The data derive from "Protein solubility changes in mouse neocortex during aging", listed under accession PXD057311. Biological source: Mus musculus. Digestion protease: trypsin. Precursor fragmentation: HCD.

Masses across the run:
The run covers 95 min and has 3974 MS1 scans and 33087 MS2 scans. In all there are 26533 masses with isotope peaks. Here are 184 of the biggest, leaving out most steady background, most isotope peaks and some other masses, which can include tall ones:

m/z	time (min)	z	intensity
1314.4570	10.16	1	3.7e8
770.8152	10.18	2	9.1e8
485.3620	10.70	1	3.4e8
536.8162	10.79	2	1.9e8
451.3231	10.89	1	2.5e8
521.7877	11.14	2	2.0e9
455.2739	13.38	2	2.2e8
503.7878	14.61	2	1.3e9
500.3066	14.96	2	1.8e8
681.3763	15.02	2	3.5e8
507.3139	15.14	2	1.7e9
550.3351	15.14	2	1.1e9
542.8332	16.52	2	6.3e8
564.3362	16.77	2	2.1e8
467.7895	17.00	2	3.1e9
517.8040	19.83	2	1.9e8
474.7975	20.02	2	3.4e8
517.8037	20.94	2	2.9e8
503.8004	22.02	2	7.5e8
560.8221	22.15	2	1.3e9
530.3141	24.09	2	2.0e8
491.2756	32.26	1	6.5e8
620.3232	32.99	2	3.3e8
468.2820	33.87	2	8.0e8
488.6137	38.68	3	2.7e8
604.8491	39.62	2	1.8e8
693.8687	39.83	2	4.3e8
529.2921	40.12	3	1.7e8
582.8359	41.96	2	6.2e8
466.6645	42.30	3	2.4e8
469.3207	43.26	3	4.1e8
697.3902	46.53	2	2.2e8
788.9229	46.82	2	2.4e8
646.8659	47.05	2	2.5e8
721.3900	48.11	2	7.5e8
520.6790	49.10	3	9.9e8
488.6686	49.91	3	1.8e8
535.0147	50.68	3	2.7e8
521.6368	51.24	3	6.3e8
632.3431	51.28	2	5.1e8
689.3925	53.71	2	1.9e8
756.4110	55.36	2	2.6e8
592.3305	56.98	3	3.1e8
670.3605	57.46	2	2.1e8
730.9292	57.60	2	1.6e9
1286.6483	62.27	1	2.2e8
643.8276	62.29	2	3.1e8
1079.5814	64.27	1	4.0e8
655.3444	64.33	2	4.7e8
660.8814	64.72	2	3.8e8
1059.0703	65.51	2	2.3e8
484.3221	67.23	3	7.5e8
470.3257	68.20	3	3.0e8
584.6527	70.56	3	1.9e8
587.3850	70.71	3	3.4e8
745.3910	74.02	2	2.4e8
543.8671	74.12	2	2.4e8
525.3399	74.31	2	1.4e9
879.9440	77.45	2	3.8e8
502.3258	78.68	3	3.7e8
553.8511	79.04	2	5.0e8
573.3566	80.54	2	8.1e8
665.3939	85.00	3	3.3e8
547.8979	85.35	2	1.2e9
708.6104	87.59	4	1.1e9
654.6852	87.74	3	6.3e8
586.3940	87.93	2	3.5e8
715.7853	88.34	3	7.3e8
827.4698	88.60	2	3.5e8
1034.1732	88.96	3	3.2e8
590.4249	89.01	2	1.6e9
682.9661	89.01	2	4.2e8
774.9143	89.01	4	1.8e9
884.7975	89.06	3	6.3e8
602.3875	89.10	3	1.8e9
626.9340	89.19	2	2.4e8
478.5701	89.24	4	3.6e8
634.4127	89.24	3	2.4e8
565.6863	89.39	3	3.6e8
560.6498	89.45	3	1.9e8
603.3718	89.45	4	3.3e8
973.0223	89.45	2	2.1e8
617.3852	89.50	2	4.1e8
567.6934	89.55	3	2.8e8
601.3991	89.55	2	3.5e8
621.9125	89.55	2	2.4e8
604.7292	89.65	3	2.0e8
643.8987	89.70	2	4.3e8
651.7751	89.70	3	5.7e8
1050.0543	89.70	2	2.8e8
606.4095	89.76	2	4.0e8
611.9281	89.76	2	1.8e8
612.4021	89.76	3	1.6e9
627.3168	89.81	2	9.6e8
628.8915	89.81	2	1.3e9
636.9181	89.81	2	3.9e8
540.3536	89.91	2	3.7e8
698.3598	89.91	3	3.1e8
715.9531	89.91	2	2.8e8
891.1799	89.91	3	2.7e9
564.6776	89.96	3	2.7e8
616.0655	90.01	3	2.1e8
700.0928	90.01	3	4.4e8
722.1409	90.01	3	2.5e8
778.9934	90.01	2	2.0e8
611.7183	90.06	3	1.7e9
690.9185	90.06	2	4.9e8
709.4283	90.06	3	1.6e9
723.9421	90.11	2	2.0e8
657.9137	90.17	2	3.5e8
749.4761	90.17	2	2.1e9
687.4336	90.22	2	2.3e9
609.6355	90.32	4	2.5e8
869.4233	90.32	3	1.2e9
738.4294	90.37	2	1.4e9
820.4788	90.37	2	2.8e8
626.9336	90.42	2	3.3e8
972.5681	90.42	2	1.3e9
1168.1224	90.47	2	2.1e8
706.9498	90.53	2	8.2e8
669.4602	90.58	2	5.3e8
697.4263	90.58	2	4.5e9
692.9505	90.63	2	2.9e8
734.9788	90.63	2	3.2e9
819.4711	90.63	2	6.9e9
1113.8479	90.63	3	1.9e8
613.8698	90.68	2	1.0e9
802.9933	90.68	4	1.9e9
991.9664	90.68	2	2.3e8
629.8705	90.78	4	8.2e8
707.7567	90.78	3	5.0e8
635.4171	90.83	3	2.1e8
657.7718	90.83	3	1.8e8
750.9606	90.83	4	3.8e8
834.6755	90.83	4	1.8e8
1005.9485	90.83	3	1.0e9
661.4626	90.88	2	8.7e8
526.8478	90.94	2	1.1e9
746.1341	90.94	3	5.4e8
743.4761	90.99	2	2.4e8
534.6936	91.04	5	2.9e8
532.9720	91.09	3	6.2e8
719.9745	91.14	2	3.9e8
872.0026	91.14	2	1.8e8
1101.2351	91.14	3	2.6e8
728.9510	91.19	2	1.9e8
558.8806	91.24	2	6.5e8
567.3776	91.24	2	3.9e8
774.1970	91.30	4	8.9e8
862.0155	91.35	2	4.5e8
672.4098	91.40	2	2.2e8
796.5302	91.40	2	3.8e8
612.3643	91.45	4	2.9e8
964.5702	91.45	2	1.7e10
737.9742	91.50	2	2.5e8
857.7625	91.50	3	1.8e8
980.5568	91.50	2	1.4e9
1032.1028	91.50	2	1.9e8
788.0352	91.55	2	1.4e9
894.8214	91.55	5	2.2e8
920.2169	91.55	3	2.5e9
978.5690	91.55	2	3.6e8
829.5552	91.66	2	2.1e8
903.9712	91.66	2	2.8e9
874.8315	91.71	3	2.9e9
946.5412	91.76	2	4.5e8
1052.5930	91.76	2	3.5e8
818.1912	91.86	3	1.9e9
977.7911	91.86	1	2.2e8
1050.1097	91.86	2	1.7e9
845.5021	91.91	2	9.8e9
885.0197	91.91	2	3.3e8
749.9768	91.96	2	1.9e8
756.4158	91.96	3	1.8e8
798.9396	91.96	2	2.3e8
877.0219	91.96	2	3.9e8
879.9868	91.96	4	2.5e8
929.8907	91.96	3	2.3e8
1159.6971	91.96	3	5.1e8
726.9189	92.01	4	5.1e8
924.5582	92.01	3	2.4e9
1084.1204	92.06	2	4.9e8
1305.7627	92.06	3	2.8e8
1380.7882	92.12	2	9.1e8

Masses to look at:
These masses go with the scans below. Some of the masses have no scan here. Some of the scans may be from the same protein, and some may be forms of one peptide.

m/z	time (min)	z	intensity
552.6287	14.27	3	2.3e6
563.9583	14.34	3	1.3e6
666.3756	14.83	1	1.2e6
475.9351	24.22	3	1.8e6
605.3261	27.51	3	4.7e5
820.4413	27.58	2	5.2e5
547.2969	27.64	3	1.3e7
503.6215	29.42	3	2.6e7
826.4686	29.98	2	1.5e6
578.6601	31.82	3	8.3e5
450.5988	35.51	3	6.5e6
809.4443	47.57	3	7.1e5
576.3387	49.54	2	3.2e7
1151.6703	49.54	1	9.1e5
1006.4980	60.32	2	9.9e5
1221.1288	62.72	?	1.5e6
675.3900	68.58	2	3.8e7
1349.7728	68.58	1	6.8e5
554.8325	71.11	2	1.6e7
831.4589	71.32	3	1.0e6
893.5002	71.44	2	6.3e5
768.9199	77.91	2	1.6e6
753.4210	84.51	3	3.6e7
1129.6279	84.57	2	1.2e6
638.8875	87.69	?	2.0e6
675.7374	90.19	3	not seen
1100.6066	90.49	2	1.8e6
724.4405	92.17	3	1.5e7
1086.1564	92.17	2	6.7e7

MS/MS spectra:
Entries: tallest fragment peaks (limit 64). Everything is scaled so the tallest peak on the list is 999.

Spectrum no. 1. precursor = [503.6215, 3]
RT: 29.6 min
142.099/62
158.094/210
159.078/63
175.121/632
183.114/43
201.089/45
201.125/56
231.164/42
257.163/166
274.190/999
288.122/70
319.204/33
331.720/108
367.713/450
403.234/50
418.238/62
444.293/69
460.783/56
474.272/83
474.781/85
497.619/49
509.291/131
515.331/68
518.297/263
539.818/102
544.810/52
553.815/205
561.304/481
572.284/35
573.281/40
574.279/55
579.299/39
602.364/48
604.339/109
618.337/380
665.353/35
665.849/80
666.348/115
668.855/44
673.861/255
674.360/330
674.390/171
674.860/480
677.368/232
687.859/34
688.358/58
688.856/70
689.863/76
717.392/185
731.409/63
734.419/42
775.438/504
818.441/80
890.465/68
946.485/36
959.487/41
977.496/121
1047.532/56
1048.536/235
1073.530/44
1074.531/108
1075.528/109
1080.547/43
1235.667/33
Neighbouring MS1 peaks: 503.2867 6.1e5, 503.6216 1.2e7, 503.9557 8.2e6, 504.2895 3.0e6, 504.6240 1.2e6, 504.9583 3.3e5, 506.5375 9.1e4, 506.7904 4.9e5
Peptide matches:
* [TMTpro]-RASDTLSAEVR (prob. 0.99)
Peak labels: y_2 274.190, y_1 175.121, y_7 775.438, y_5 561.304, b_4²⁺ 367.713, b_9²⁺ 618.337, b_7²⁺ 518.297, y_10 1048.536, y_1-NH3 158.094, b_8²⁺ 553.815, b_4-NH3 717.392, y_6 674.390, y_2-NH3 257.163, b_7-H2O²⁺ 509.291, y_9 977.496, b_6²⁺ 474.781, y_4 474.272, b_5-NH3 818.441, int SAE 288.122, y_8 890.465, b_2-NH3 515.331, int AS 159.078, b_5²⁺ 418.238, int LS 201.125, b_8-H2O²⁺ 544.810, y_3 403.234, precursor-H2O³⁺ 497.619, b_3-NH3 602.364, int AE 201.089, int LS-H2O 183.114, b_1²⁺ 231.164, b_4 734.419, y_9-H2O 959.487, b_9 1235.667

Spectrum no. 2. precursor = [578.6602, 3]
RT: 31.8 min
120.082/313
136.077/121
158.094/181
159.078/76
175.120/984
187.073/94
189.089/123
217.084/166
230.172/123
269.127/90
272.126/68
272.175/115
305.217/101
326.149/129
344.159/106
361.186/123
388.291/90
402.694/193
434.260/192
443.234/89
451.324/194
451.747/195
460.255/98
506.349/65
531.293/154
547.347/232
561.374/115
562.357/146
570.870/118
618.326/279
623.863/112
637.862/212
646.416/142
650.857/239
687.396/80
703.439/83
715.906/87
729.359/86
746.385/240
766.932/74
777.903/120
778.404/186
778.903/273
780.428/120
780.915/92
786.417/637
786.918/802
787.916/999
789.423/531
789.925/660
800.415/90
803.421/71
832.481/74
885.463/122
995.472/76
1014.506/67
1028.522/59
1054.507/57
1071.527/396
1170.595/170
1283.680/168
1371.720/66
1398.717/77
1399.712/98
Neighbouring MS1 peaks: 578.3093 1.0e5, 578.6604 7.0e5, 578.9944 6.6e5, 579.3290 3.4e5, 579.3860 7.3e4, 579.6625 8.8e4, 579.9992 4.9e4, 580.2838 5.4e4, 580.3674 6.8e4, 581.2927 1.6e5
Peptide matches:
* [TMTpro]-ELVGERQSAVGER (prob. 0.99)
Peak labels: y_1 175.120, y_10-NH3 1071.527, y_6 618.326, y_7 746.385, y_12²⁺ 650.857, b_2 547.347, b_9²⁺ 637.862, y_8²⁺ 451.747, b_1 434.260, y_1-NH3 158.094, y_11-NH3 1170.595, y_12-NH3 1283.680, y_5 531.293, b_3 646.416, y_3 361.186, y_8-NH3 885.463, b_12²⁺ 780.428, y_3-NH3 344.159, cleaved tag 305.217, y_4 460.255, y_4-NH3 443.234, b_11²⁺ 715.906, y_7-NH3 729.359, b_4 703.439, b_10²⁺ 687.396, b_5 832.481, y_9-NH3 1014.506

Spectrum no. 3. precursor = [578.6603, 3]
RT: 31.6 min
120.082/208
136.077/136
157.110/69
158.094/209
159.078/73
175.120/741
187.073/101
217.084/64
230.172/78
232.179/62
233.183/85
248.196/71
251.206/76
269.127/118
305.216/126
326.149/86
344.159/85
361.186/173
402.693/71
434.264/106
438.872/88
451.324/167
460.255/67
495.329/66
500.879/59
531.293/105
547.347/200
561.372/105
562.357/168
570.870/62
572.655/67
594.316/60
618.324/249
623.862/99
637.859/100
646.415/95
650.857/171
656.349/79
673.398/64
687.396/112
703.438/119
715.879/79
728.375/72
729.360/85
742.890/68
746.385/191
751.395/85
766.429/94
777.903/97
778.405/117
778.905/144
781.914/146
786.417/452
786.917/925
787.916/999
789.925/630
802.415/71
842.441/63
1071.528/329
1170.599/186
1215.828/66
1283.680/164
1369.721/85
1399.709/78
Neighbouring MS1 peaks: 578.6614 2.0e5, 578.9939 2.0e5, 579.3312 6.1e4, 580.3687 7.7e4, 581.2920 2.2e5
The same precursor as scan 2 and at about the same time. Shared peaks include that scan's b_10²⁺, y_1, y_3, y_4, y_5, y_6, y_7 and y_12²⁺.
Peptide matches:
* [TMTpro]-ELVGERQSAVGER (prob. 0.99)
Peak labels: y_1 175.120, y_10-NH3 1071.528, y_6 618.324, y_1-NH3 158.094, b_2 547.347, y_7 746.385, y_11-NH3 1170.599, y_3 361.186, y_12²⁺ 650.857, y_12-NH3 1283.680, cleaved tag 305.216, b_4 703.438, b_10²⁺ 687.396, b_1 434.264, y_5 531.293, b_9²⁺ 637.859, b_3 646.415, y_3-NH3 344.159, y_7-NH3 729.360, y_7-H2O 728.375, y_1-H2O 157.110, precursor-H2O³⁺ 572.655, y_4 460.255, y_11²⁺ 594.316

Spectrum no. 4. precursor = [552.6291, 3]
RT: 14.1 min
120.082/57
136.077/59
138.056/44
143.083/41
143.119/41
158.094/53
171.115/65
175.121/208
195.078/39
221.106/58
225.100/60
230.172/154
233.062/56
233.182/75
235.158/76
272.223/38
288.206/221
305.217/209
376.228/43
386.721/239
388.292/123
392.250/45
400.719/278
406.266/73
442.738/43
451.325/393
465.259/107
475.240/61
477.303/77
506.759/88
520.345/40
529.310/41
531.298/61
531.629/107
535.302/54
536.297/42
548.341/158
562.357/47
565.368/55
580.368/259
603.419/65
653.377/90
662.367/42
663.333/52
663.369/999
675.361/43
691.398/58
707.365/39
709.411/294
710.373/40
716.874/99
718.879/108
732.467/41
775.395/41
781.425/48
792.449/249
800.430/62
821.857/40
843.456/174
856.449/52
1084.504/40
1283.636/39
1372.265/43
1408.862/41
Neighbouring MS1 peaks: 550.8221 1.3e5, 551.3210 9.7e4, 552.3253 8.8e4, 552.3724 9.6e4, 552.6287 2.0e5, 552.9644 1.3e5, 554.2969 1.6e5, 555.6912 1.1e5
Peptide matches:
* [TMTpro]-TAADHM[Oxidation]EEK[TMTpro] (prob. 0.99)
Peak labels: b_4 663.369, y_1 451.325, y_3 709.411, b_5²⁺ 400.719, y_2 580.368, y_4-CH4SO 792.449, cleaved tag 305.217, b_3 548.341, precursor-CH4SO³⁺ 13C 531.629, b_2 477.303, b_1 406.266, b_5 800.430, precursor-CH4SO³⁺ 531.298, y_3-H2O 691.398, y_4 856.449, y_2-H2O 562.357, int AA 143.083, a_3 520.345

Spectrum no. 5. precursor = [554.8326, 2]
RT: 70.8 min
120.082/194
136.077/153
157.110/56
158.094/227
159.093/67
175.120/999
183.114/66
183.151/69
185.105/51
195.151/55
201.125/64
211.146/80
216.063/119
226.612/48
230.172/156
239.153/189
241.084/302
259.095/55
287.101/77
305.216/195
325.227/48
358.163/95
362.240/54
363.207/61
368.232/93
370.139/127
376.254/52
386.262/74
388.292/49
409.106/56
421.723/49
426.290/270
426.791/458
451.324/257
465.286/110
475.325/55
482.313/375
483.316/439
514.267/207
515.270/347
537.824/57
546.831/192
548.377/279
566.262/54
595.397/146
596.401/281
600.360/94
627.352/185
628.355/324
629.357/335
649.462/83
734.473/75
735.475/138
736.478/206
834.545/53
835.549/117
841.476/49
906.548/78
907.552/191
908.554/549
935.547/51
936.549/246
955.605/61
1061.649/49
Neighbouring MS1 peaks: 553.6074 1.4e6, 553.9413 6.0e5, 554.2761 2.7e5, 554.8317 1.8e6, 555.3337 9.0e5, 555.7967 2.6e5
Peptide matches:
* [Acetyl]-SEVRLPPLR (prob. 0.99)
Peak labels: y_1 175.120, y_4 482.313, b_2-H2O 241.084, y_1-NH3 158.094, b_4 514.267, b_5 627.352, y_5 595.397, y_4-NH3 465.286, b_3 358.163, y_3-NH3 368.232, y_6-NH3 734.473, y_1-H2O 157.110, b_2 259.095, y_6²⁺ 376.254

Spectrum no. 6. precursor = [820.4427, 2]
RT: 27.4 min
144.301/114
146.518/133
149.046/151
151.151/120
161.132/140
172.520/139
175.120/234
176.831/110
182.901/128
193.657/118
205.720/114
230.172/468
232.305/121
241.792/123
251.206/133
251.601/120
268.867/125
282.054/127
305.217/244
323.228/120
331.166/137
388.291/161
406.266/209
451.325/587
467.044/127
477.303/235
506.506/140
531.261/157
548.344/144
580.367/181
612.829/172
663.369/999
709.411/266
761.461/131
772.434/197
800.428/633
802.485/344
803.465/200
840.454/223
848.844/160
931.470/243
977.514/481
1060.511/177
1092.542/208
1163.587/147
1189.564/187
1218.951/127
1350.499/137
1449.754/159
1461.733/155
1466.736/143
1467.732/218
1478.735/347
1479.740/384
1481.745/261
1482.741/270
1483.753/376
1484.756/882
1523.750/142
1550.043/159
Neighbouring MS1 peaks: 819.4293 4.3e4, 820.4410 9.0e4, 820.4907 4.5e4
Relative to scan 4, this peptide measures about 15.99 Da lighter. Shared peaks include scan 4's b_1, b_2, b_3, b_4, b_5, y_1, y_2 and y_3. Moved by the same mass: scan 4's y_4 to 840.454.
Peptide matches:
* [TMTpro]-TAADHMEEK[TMTpro] (prob. 0.99)
Peak labels: b_4 663.369, b_5 800.428, y_1 451.325, y_5 977.514, y_3 709.411, cleaved tag 305.217, b_6 931.470, b_2 477.303, y_4 840.454, b_1 406.266, y_6 1092.542, a_5 772.434, b_8 1189.564, y_2 580.367, b_7 1060.511, y_7 1163.587, b_3 548.344

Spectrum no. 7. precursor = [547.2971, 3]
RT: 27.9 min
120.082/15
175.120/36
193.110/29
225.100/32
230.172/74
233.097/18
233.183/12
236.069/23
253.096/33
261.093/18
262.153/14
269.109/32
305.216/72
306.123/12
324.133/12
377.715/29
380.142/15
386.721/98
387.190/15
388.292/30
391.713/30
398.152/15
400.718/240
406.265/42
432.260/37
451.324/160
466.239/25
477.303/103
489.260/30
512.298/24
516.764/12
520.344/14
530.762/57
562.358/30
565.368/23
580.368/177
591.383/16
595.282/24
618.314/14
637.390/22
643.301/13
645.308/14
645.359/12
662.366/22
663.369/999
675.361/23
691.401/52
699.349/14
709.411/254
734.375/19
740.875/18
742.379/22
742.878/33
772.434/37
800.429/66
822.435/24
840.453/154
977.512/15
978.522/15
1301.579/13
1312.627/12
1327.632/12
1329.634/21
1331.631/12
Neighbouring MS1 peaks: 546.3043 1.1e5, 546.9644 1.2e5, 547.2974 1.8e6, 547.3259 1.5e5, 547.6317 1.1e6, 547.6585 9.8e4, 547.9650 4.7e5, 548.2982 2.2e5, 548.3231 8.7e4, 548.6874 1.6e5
Same neutral mass as scan 6, in a different charge state and at about the same time. Shared peaks include that scan's b_2, b_4, b_5, y_1, y_2, y_3, y_4 and y_5.
Peptide matches:
* [TMTpro]-TAADHMEEK[TMTpro] (prob. 0.99)
Peak labels: b_4 663.369, y_3 709.411, b_5²⁺ 400.718, y_2 580.368, y_1 451.324, y_4 840.453, b_2 477.303, cleaved tag 305.216, b_5 800.429, b_7²⁺ 530.762, y_3-H2O 691.401, b_1 406.265, a_5 772.434, int DH 253.096, int HM 269.109, int DH-CO 225.100, y_5²⁺ 489.260, b_5-H2O²⁺ 391.713, y_2-H2O 562.358, b_6²⁺ 466.239, b_8²⁺ 595.282, y_4-H2O 822.435, int ME 261.093, int ME-CO 233.097, y_5 13C 978.522, y_5 977.512, int HME-H2O 380.142, int HME 398.152, a_3 520.344, int ADH 324.133, b_4-H2O 645.359

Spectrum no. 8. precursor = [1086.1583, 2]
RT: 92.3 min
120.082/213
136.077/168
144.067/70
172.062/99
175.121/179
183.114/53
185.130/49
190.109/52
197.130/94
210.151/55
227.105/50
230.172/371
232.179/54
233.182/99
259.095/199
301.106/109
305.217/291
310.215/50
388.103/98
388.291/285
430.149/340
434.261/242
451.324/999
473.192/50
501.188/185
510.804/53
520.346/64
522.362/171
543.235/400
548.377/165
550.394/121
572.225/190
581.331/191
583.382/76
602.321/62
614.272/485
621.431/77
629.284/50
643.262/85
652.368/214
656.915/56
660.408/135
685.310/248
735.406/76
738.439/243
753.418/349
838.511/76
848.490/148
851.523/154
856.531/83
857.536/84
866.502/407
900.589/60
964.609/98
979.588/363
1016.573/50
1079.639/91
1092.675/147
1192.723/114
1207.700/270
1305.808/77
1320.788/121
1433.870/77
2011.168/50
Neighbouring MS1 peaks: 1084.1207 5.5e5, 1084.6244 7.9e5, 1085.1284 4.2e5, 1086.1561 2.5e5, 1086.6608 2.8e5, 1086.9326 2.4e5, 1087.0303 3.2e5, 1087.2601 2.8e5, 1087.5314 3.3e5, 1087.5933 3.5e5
Peptide matches:
* [TMTpro]-EFATLIIDILSEAK[TMTpro] (prob. 0.99)
Peak labels: y_1 451.324, b_5 866.502, b_6 979.588, b_4 753.418, cleaved tag 305.217, b_8 1207.700, y_4 738.439, b_1 434.261, b_3 652.368, imm. F 120.082, b_2 581.331, y_2 522.362, y_5 851.523, b_5-H2O 848.490, b_7 1092.675, b_9 1320.788, y_8 1192.723, y_6 964.609, y_7 1079.639, b_10 1433.870, y_9 1305.808, b_4-H2O 735.406, a_5 838.511

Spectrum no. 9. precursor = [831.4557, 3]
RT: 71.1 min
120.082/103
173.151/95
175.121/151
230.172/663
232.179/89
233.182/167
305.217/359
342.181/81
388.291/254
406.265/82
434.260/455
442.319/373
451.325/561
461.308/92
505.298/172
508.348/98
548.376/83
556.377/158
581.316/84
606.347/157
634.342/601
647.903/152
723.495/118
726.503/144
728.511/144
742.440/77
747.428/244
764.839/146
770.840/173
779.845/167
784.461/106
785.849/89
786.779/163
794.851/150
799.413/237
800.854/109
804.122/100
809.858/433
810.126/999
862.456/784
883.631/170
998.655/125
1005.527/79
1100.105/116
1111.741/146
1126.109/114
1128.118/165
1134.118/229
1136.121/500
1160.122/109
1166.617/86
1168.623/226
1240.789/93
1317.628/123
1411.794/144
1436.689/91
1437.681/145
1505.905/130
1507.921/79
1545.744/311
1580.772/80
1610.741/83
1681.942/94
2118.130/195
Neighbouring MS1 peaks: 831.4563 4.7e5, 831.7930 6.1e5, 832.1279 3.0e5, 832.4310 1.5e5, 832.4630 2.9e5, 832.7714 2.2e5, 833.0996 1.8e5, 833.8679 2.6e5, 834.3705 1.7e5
Peptide matches:
* [TMTpro]-EAELDM[Oxidation]NEELDK[TMTpro]K[TMTpro] (prob. 0.99)
Peak labels: precursor-CH4SO³⁺ 810.126, b_5 862.456, b_3 634.342, y_1 451.325, b_1 434.260, y_2²⁺ 442.319, cleaved tag 305.217, b_11-CH4SO 1545.744, b_4 747.428, b_2 505.298, y_2 883.631, y_4²⁺ 556.377, a_3 606.347, y_4 1111.741, y_3 998.655, b_9-CH4SO 1317.628, y_9-CH4SO 1681.942, y_5 1240.789, a_1 406.265, y_7²⁺ 742.440

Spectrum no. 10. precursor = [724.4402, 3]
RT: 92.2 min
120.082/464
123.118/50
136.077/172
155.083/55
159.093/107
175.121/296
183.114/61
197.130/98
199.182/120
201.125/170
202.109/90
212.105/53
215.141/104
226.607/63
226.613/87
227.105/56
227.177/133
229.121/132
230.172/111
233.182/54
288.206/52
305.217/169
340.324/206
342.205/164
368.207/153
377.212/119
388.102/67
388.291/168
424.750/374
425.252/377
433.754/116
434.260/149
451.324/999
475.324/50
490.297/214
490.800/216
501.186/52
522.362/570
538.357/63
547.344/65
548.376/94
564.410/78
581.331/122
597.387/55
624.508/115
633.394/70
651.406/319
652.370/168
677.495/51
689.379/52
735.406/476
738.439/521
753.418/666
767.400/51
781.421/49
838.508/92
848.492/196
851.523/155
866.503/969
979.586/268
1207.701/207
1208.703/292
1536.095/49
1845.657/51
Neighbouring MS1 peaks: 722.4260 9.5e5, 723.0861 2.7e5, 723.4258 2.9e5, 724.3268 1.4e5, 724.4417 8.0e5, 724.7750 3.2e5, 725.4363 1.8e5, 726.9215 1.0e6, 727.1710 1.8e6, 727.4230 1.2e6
Same neutral mass as scan 8, in a different charge state and at about the same time. The peaks in common include that scan's b_4, b_5, b_6, b_8, y_1, y_2, y_4 and y_5.
Peptide matches:
* [TMTpro]-EFATLIIDILSEAK[TMTpro] (prob. 0.99)
Peak labels: y_1 451.324, b_5 866.503, b_4 753.418, y_2 522.362, y_4 738.439, b_4-H2O 735.406, imm. F 120.082, y_3 651.406, b_8 13C 1208.703, b_6 979.586, b_8 1207.701, b_5-H2O 848.492, int LS 201.125, cleaved tag 305.217, b_3 652.370, int IID 342.205, y_5 851.523, b_1 434.260, int LI 227.177, int ID 229.121, b_2 581.331, int LI-CO 199.182, int TL 215.141, int TL-H2O 197.130, a_5 838.508, y_3-H2O 633.394, int LS-H2O 183.114

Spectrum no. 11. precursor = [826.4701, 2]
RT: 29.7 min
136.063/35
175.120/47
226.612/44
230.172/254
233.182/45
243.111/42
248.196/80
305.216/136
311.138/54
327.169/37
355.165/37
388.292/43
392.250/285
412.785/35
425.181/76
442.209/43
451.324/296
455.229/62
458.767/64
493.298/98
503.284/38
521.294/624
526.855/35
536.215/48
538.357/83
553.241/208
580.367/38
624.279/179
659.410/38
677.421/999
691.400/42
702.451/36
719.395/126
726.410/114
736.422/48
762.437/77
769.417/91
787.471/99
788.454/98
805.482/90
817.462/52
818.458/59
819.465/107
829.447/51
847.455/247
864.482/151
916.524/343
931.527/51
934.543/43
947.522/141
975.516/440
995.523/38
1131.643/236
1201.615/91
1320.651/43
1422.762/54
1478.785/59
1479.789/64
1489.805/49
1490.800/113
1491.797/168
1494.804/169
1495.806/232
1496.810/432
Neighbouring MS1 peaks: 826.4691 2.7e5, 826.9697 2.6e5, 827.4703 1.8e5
Peptide matches:
* [TMTpro]-SEPTQQPEK[TMTpro] (prob. 0.99)
Peak labels: y_3 677.421, b_2 521.294, b_6 975.516, y_1 451.324, b_1 392.250, b_5 847.455, y_7 1131.643, a_6 947.522, cleaved tag 305.216, b_4 719.395, a_5 819.465, y_4-H2O 787.471, a_2 493.298, y_4-NH3 788.454, b_8 1201.615, y_4 805.482, int PTQQ 455.229, precursor-H2O²⁺ 817.462, b_5-H2O 829.447, a_4 691.400, b_2-H2O 503.284, y_2 580.367, y_3-H2O 659.410, int QPE 355.165, int PTQ 327.169

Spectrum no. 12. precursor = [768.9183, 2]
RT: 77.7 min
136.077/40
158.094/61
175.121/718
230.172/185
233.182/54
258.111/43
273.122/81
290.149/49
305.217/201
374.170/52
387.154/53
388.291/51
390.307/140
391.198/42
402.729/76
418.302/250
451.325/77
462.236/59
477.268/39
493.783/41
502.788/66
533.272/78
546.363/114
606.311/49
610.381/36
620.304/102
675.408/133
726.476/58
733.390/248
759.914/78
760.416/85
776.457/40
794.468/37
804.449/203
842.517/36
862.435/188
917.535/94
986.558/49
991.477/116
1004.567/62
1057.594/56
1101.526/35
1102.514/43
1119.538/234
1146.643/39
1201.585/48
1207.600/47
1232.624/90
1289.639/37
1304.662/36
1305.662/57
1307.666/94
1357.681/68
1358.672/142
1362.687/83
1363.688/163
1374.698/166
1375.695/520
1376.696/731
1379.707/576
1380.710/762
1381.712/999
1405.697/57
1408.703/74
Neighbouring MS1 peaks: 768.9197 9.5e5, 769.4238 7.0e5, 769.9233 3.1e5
Peptide matches:
* [TMTpro]-LQEELSAATDR (prob. 0.99)
Peak labels: y_1 175.121, b_1 418.302, y_7 733.390, y_10 1119.538, b_4 804.449, cleaved tag 305.217, y_8 862.435, a_1 390.307, b_3 675.408, y_9 991.477, b_2 546.363, y_6 620.304, b_5 917.535, precursor-H2O²⁺ 13C 760.416, y_2-NH3 273.122, precursor-H2O²⁺ 759.914, y_5 533.272, b_6 1004.567, y_1-NH3 158.094, y_4 462.236, b_7-H2O 1057.594, int QEE 387.154, y_3-NH3 374.170, y_2 290.149, b_6-H2O 986.558, y_10-NH3 1102.514, y_3 391.198, a_4 776.457, b_8 1146.643, y_10-H2O 1101.526

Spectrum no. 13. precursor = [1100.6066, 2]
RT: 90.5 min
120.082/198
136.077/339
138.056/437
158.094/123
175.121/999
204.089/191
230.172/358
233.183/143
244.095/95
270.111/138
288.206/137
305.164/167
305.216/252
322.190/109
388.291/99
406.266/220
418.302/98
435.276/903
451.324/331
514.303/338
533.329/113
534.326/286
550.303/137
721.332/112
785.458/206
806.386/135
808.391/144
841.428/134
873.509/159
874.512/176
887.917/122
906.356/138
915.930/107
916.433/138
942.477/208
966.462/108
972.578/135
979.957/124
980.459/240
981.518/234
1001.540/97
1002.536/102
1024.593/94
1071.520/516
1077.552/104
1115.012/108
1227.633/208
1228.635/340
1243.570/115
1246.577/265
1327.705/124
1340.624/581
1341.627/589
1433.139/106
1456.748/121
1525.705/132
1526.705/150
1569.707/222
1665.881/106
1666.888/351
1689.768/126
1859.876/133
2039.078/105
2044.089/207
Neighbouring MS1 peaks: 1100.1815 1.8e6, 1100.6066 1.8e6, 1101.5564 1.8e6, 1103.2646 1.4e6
Peptide matches:
* [TMTpro]-IDSDGDGLVTTEELK[TMTpro] (prob. 0.90)
Peak labels: y_1 451.324, cleaved tag 305.216, b_2 533.329, b_8 1077.552, b_1 418.302, y_6 1024.593

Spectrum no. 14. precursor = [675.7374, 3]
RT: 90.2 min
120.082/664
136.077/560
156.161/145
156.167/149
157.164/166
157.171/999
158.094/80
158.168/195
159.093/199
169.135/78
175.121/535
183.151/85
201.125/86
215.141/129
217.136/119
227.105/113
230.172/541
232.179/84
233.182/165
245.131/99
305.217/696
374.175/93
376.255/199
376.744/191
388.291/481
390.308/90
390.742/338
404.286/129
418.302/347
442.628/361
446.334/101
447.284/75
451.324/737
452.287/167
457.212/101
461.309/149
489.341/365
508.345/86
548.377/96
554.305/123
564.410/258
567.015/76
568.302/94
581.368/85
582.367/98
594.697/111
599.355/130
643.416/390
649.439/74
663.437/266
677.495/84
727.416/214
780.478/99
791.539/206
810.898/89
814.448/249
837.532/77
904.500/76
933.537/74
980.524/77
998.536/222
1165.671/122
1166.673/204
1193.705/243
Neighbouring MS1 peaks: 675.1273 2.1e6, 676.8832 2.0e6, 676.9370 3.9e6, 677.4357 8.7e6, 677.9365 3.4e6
Peptide matches:
* [TMTpro]-FFQSPSHVNLLK[TMTpro] (prob. 0.99)
Peak labels: y_1 451.324, cleaved tag 305.217, imm. F 120.082, y_2 564.410, b_4 814.448, b_6 998.536, b_3 727.416, y_4 791.539, b_1 452.287, b_2 599.355, b_7²⁺ 568.302, y_3 677.495, b_6-H2O 980.524

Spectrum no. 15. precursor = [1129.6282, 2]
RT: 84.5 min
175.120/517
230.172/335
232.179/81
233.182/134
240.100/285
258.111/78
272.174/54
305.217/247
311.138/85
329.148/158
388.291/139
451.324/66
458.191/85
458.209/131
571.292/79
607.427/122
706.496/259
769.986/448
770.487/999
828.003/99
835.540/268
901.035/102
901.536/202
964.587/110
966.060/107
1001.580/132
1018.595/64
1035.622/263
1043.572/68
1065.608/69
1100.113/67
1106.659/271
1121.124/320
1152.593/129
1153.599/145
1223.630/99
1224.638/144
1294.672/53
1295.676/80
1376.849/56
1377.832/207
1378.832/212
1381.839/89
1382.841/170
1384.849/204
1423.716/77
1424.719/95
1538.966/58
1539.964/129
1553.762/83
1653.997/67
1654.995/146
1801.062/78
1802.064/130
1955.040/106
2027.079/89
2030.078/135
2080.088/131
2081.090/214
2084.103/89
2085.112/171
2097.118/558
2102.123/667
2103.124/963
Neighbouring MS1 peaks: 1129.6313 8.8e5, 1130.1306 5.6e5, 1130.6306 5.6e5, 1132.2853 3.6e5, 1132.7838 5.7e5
Peptide matches:
* [Acetyl]-SQAEFDK[TMTpro]AAEEVK[TMTpro]R (prob. 0.99)
Peak labels: y_1 175.120, y_8²⁺ 769.986, precursor-NH3²⁺ 1121.124, b_2-H2O 240.100, y_7 1106.659, y_4 835.540, y_6 1035.622, y_3 706.496, cleaved tag 305.217, y_10²⁺ 13C 901.536, b_3 329.148, b_7 13C 1153.599, b_8 13C 1224.638, y_10 13C 1802.064, b_7 1152.593, y_2 607.427, y_5 964.587, y_10²⁺ 901.035, b_8 1223.630, b_10 13C 1424.719, b_4 458.191, b_3-H2O 311.138, b_9 13C 1295.676, b_2 258.111, y_10 1801.062, b_10 1423.716, y_9 1653.997, y_6-NH3 1018.595, y_8 1538.966, b_9 1294.672

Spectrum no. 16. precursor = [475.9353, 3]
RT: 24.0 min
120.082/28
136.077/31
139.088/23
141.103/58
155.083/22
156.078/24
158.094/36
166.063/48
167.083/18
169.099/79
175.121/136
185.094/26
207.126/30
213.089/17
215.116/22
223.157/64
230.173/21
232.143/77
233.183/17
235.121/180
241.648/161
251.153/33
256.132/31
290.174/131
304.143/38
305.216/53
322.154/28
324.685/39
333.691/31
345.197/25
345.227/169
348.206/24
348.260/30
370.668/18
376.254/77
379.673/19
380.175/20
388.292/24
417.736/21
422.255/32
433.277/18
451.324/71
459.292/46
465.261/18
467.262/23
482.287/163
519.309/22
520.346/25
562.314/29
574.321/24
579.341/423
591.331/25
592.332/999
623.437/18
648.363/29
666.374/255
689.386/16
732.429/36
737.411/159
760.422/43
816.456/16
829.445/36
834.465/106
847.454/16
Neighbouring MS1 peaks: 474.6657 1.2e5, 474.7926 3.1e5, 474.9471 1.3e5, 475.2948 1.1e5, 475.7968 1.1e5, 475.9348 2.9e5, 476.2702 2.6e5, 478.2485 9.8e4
Peptide matches:
* [TMTpro]-ATDPASPHIGR (prob. 0.99)
Peak labels: b_3 592.332, y_5 579.341, y_6 666.374, int PH 235.121, y_3 345.227, y_4 482.287, y_4²⁺ 241.648, y_7 737.411, y_1 175.121, y_5²⁺ 290.174, y_8 834.465, int PA 169.099, y_2 232.143, b_1 376.254, int HI-CO 223.157, int PA-CO 141.103, cleaved tag 305.216, b_2-H2O 459.292, b_5 760.422, y_6-H2O²⁺ 324.685, int SPH-H2O 304.143, y_1-NH3 158.094, b_6-H2O 829.445, a_5 732.429, int HI 251.153, y_6²⁺ 333.691, int PAS 256.132, int PH-CO 207.126, a_1 348.260, y_6-H2O 648.363, y_5-NH3 562.314, int SPH 322.154, int SP 185.094, b_3-H2O 574.321, int PHI 348.206, y_2-NH3 215.116, y_8²⁺ 417.736, y_4-NH3 465.261, int SP-H2O 167.083, int DP 213.089, y_8-H2O 816.456, b_4 689.386, b_6 847.454

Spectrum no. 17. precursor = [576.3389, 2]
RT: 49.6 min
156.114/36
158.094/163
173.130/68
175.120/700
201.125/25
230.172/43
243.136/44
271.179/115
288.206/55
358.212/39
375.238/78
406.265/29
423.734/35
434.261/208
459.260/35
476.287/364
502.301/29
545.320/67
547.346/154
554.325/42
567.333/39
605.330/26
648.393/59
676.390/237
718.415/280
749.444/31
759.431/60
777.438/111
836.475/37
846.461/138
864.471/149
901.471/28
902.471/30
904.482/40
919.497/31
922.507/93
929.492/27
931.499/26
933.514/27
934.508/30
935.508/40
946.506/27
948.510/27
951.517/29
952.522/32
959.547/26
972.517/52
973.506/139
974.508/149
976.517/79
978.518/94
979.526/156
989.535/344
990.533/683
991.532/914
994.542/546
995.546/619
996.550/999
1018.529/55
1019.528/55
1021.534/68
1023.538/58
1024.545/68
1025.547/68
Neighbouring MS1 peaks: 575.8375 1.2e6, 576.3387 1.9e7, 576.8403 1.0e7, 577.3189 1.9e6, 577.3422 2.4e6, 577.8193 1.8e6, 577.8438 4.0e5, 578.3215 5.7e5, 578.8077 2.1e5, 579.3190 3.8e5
Peptide matches:
* [TMTpro]-ELETSLR (prob. 0.99)
Peak labels: y_1 175.120, y_4 476.287, y_6 718.415, b_3 676.390, b_1 434.261, y_1-NH3 158.094, b_2 547.346, b_5 864.471, b_5-H2O 846.461, y_2-NH3 271.179, b_4 777.438, y_3 375.238, b_4-H2O 759.431, a_3 648.393, y_2 288.206, precursor-H2O²⁺ 567.333, y_3-NH3 358.212, a_5 836.475, y_4-NH3 459.260, a_4 749.444, a_1 406.265, b_6-H2O 959.547, y_5 605.330

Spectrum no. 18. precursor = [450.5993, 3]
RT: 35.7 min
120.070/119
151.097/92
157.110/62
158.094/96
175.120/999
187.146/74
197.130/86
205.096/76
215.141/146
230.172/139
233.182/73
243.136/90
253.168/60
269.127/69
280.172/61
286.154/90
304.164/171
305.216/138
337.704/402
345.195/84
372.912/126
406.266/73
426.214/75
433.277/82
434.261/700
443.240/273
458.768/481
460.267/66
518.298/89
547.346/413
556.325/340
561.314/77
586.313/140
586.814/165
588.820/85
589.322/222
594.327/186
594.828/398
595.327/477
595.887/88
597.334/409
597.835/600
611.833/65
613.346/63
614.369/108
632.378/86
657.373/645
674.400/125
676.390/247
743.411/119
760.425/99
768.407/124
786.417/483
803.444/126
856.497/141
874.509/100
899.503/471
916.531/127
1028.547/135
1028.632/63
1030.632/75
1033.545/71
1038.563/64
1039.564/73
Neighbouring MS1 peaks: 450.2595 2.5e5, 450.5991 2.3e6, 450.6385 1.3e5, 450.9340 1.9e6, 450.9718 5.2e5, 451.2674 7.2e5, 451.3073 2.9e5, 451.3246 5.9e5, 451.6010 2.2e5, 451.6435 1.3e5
Peptide matches:
* [TMTpro]-ELETLRER (prob. 0.99)
Peak labels: y_1 175.120, b_1 434.261, y_5-NH3 657.373, y_6-NH3 786.417, y_7²⁺ 458.768, y_7-NH3 899.503, b_2 547.346, y_5²⁺ 337.704, y_4-NH3 556.325, y_3-NH3 443.240, b_3 676.390, y_2 304.164, int TL 215.141, cleaved tag 305.216, y_7 916.531, y_6 803.444, y_5 674.400, y_1-NH3 158.094, int LE 243.136, y_2-H2O 286.154, int TL-H2O 197.130, int TL-CO 187.146, a_1 406.266, y_3 460.267, y_1-H2O 157.110

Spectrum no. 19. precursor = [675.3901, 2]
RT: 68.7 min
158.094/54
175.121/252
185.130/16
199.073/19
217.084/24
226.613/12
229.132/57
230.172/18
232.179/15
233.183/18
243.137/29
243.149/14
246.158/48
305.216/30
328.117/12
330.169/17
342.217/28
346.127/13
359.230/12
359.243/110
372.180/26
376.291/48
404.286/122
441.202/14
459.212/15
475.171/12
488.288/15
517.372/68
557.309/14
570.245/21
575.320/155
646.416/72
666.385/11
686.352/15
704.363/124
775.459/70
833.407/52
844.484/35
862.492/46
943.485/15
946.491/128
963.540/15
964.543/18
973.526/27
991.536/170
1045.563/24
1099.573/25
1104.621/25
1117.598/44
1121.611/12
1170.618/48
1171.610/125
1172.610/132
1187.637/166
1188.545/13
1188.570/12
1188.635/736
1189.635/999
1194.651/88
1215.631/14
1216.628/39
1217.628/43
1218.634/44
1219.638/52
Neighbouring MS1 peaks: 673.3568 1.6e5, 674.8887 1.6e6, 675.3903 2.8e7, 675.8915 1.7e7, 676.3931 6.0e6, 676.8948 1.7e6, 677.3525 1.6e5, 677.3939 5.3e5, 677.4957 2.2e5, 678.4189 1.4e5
Peptide matches:
* [TMTpro]-VLEESELAR (prob. 0.99)
Peak labels: y_1 175.121, b_6 991.536, y_5 575.320, y_8 946.491, y_6 704.363, b_1 404.286, y_3 359.243, b_3 646.416, b_4 775.459, b_2 517.372, y_2-NH3 229.132, y_1-NH3 158.094, y_7 833.407, y_2 246.158, a_1 376.291, b_5 862.492, b_5-H2O 844.484, cleaved tag 305.216, y_3-NH3 342.217, b_6-H2O 973.526, int LEE 372.180, b_7 1104.621, int SEL 330.169, int LEES 459.212, a_6 963.540, y_6-H2O 686.352, y_4 488.288, y_5-H2O 557.309, int EES 346.127, int EES-H2O 328.117, int EESE 475.171, precursor-H2O²⁺ 666.385

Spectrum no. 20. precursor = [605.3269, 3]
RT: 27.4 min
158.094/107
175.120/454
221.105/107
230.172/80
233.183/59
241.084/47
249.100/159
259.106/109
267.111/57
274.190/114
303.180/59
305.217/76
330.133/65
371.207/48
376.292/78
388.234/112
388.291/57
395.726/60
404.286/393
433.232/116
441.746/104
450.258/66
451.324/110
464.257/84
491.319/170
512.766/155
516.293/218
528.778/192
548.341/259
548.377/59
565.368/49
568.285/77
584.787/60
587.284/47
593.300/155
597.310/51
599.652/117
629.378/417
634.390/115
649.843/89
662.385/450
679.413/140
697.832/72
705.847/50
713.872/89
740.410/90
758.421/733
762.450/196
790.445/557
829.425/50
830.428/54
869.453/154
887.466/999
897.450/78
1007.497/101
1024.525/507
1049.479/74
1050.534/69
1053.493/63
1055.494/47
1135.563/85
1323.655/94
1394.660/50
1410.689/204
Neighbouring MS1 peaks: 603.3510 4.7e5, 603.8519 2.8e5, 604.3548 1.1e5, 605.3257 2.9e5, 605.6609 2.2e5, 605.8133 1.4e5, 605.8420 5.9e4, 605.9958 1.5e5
Peptide matches:
* [TMTpro]-VSGNQHEELQNVR (prob. 0.99)
Peak labels: y_7 887.466, y_6 758.421, b_5 790.445, y_8 1024.525, y_1 175.120, b_4 662.385, y_5 629.378, b_1 404.286, b_3 548.341, y_4 516.293, y_12 1410.689, a_5 762.450, b_7²⁺ 528.778, b_2 491.319, int HE-H2O 249.100, y_8²⁺ 512.766, b_8²⁺ 593.300, y_7-H2O 869.453, precursor-NH3³⁺ 599.652, a_4 634.390, y_2 274.190, y_3 388.234, int SGN 259.106, y_1-NH3 158.094, y_8-NH3 1007.497, y_11 1323.655, y_6-H2O 740.410, b_9²⁺ 649.843, b_10²⁺ 713.872, y_9-NH3 1135.563, b_6²⁺ 464.257, a_1 376.292, y_9-NH3²⁺ 568.285, cleaved tag 305.217, b_8-NH3²⁺ 584.787, int HE 267.111, y_12²⁺ 705.847, y_3-NH3 371.207

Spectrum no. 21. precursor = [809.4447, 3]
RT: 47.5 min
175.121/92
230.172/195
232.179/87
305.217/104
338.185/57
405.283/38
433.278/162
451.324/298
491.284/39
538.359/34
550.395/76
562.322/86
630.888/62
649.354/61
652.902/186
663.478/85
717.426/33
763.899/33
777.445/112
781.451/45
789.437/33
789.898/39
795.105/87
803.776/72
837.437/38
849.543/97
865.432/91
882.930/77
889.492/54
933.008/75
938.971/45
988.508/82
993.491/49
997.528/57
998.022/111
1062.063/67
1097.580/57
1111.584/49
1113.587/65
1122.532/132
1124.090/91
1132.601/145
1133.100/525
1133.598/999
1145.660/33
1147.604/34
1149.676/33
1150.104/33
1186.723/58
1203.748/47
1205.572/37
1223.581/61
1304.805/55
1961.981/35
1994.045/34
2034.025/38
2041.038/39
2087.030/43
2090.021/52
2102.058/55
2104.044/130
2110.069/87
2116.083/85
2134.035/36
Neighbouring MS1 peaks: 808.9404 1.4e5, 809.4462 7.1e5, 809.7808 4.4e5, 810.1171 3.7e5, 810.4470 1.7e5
Peptide matches:
* [TMTpro]-QESSEQETPTRGELVK[TMTpro] (prob. 0.99)
Peak labels: y_1 451.324, y_9²⁺ 652.902, b_1 433.278, b_7 1122.532, y_15²⁺ 13C 998.022, cleaved tag 305.217, y_5 849.543, b_5 865.432, b_2 562.322, y_3 663.478, b_15²⁺ 988.508, y_2 550.395, y_14²⁺ 933.008, precursor-NH3³⁺ 803.776, b_8 1223.581, b_3 649.354, y_8-NH3 1186.723, y_15²⁺ 997.528, y_9 1304.805, y_13²⁺ 889.492, b_6 993.491, y_8 1203.748, b_14²⁺ 938.971, y_11²⁺ 781.451, a_1 405.283, a_5 837.437, b_8-H2O 1205.572, y_15 1994.045, y_10²⁺ 717.426

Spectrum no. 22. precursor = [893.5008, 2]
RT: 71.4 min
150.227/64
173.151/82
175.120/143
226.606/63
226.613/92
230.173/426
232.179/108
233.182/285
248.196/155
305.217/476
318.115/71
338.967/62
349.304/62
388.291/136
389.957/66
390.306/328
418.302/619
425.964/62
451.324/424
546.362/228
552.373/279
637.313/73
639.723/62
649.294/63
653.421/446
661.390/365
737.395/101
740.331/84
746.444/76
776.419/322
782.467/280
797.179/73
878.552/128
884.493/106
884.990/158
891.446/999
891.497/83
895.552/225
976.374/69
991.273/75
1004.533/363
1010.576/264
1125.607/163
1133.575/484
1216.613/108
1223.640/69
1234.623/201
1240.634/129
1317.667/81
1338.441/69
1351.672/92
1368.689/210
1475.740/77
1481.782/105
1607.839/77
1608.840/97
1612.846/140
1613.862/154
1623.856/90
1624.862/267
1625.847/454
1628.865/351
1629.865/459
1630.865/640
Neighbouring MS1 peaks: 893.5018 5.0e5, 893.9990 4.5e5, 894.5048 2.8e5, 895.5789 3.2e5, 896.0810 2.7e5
Peptide matches:
* [TMTpro]-LQDDDIETTK[TMTpro] (prob. 0.99)
Peak labels: b_5 891.446, b_1 418.302, b_7 1133.575, cleaved tag 305.217, y_3 653.421, y_1 451.324, b_3 661.390, b_6 1004.533, a_1 390.306, b_4 776.419, y_4 782.467, y_2 552.373, y_6 1010.576, b_2 546.362, y_5 895.552, y_9 1368.689, b_8 1234.623, y_7 1125.607, precursor-NH3²⁺ 884.990, y_8 1240.634, b_8-H2O 1216.613, precursor-H2O²⁺ 884.493, y_9-NH3 1351.672, b_9-H2O 1317.667

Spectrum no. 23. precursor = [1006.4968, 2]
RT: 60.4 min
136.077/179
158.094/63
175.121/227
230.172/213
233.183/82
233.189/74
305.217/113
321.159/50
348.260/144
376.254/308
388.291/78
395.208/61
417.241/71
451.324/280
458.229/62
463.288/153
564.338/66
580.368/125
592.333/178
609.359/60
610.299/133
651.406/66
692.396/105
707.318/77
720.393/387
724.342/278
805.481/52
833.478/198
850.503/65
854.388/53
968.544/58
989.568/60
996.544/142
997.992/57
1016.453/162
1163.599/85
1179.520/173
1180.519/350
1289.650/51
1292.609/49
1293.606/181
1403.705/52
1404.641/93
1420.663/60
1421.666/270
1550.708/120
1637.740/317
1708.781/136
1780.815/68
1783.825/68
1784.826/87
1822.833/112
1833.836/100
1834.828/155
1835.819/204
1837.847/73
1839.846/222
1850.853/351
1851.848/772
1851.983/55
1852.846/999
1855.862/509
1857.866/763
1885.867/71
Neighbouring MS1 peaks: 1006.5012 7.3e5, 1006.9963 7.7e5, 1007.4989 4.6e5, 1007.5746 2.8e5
Peptide matches:
* [TMTpro]-ASEQIYYENSQGYR (prob. 0.99)
Peak labels: b_4 720.393, b_1 376.254, y_6 724.342, y_1 175.121, b_5 833.478, imm. Y 136.077, b_3 592.333, y_9 1179.520, y_8 1016.453, b_2 463.288, a_1 348.260, b_6 996.544, y_5 610.299, cleaved tag 305.217, a_4 692.396, y_6-NH3 707.318, a_3 564.338, y_1-NH3 158.094, int SEQI 458.229, y_3 395.208, y_11 1420.663, a_6 968.544, precursor-NH3²⁺ 997.992, a_5 805.481, y_2-NH3 321.159, y_10 1292.609

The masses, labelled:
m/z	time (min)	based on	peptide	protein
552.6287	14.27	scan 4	[TMTpro]-TAADHM[Oxidation]EEK[TMTpro]	Rabep1
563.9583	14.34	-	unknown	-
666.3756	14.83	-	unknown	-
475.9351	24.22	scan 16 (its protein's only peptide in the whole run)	[TMTpro]-ATDPASPHIGR	Svil (rests on one peptide)
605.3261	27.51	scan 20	[TMTpro]-VSGNQHEELQNVR	Atl1
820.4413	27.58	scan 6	[TMTpro]-TAADHMEEK[TMTpro]	Rabep1
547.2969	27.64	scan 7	[TMTpro]-TAADHMEEK[TMTpro]	Rabep1
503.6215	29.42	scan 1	[TMTpro]-RASDTLSAEVR	Sptbn4
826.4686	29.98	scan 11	[TMTpro]-SEPTQQPEK[TMTpro]	Atl1
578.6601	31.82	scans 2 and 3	[TMTpro]-ELVGERQSAVGER	Sptbn4
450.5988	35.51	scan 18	[TMTpro]-ELETLRER	Fmnl1
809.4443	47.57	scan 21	[TMTpro]-QESSEQETPTRGELVK[TMTpro]	Sptbn4
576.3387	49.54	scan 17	[TMTpro]-ELETSLR	Fmnl1
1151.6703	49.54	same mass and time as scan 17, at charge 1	[TMTpro]-ELETSLR	Fmnl1
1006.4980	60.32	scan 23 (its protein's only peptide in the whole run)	[TMTpro]-ASEQIYYENSQGYR	Antxr1 (rests on one peptide)
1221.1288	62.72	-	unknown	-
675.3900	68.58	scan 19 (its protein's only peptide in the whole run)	[TMTpro]-VLEESELAR	Ppp1r9b (rests on one peptide)
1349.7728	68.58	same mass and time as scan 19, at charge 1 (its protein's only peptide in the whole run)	[TMTpro]-VLEESELAR	Ppp1r9b (rests on one peptide)
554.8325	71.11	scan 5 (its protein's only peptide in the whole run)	[Acetyl]-SEVRLPPLR	Praf2 (rests on one peptide)
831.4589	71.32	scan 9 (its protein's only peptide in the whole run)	[TMTpro]-EAELDM[Oxidation]NEELDK[TMTpro]K[TMTpro]	Pafah1b1 (rests on one peptide)
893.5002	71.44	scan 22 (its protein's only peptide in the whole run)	[TMTpro]-LQDDDIETTK[TMTpro]	Nup85 (rests on one peptide)
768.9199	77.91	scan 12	[TMTpro]-LQEELSAATDR	Rufy1
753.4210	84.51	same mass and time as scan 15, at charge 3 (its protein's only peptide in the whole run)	[Acetyl]-SQAEFDK[TMTpro]AAEEVK[TMTpro]R	Dbi (rests on one peptide)
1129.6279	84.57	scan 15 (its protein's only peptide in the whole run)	[Acetyl]-SQAEFDK[TMTpro]AAEEVK[TMTpro]R	Dbi (rests on one peptide)
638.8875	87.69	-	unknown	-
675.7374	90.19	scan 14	[TMTpro]-FFQSPSHVNLLK[TMTpro]	Epg5
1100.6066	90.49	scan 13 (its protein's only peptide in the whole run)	[TMTpro]-IDSDGDGLVTTEELK[TMTpro]	Rcn1 (rests on one peptide)
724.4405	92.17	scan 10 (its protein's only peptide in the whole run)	[TMTpro]-EFATLIIDILSEAK[TMTpro]	Git1 (rests on one peptide)
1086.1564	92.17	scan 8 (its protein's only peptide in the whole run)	[TMTpro]-EFATLIIDILSEAK[TMTpro]	Git1 (rests on one peptide)

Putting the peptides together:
- Scans 1, 2, 3 and 21: 3 peptides of Spectrin beta chain (Sptbn4, Q8VIE5). These scans cover residues 1480-1492, 2159-2169 and 2299-2314 of its 2561 residues.
- Scans 11 and 20: 2 peptides of Atlastin-1 (Atl1, Q8BH66). These scans cover residues 242-254 and 547-555 of its 558 residues.
- Scans 17 and 18: 2 peptides of Formin-like protein 1 (Fmnl1, Q9JL26). These scans cover residues 123-129 and 438-445 of its 1094 residues.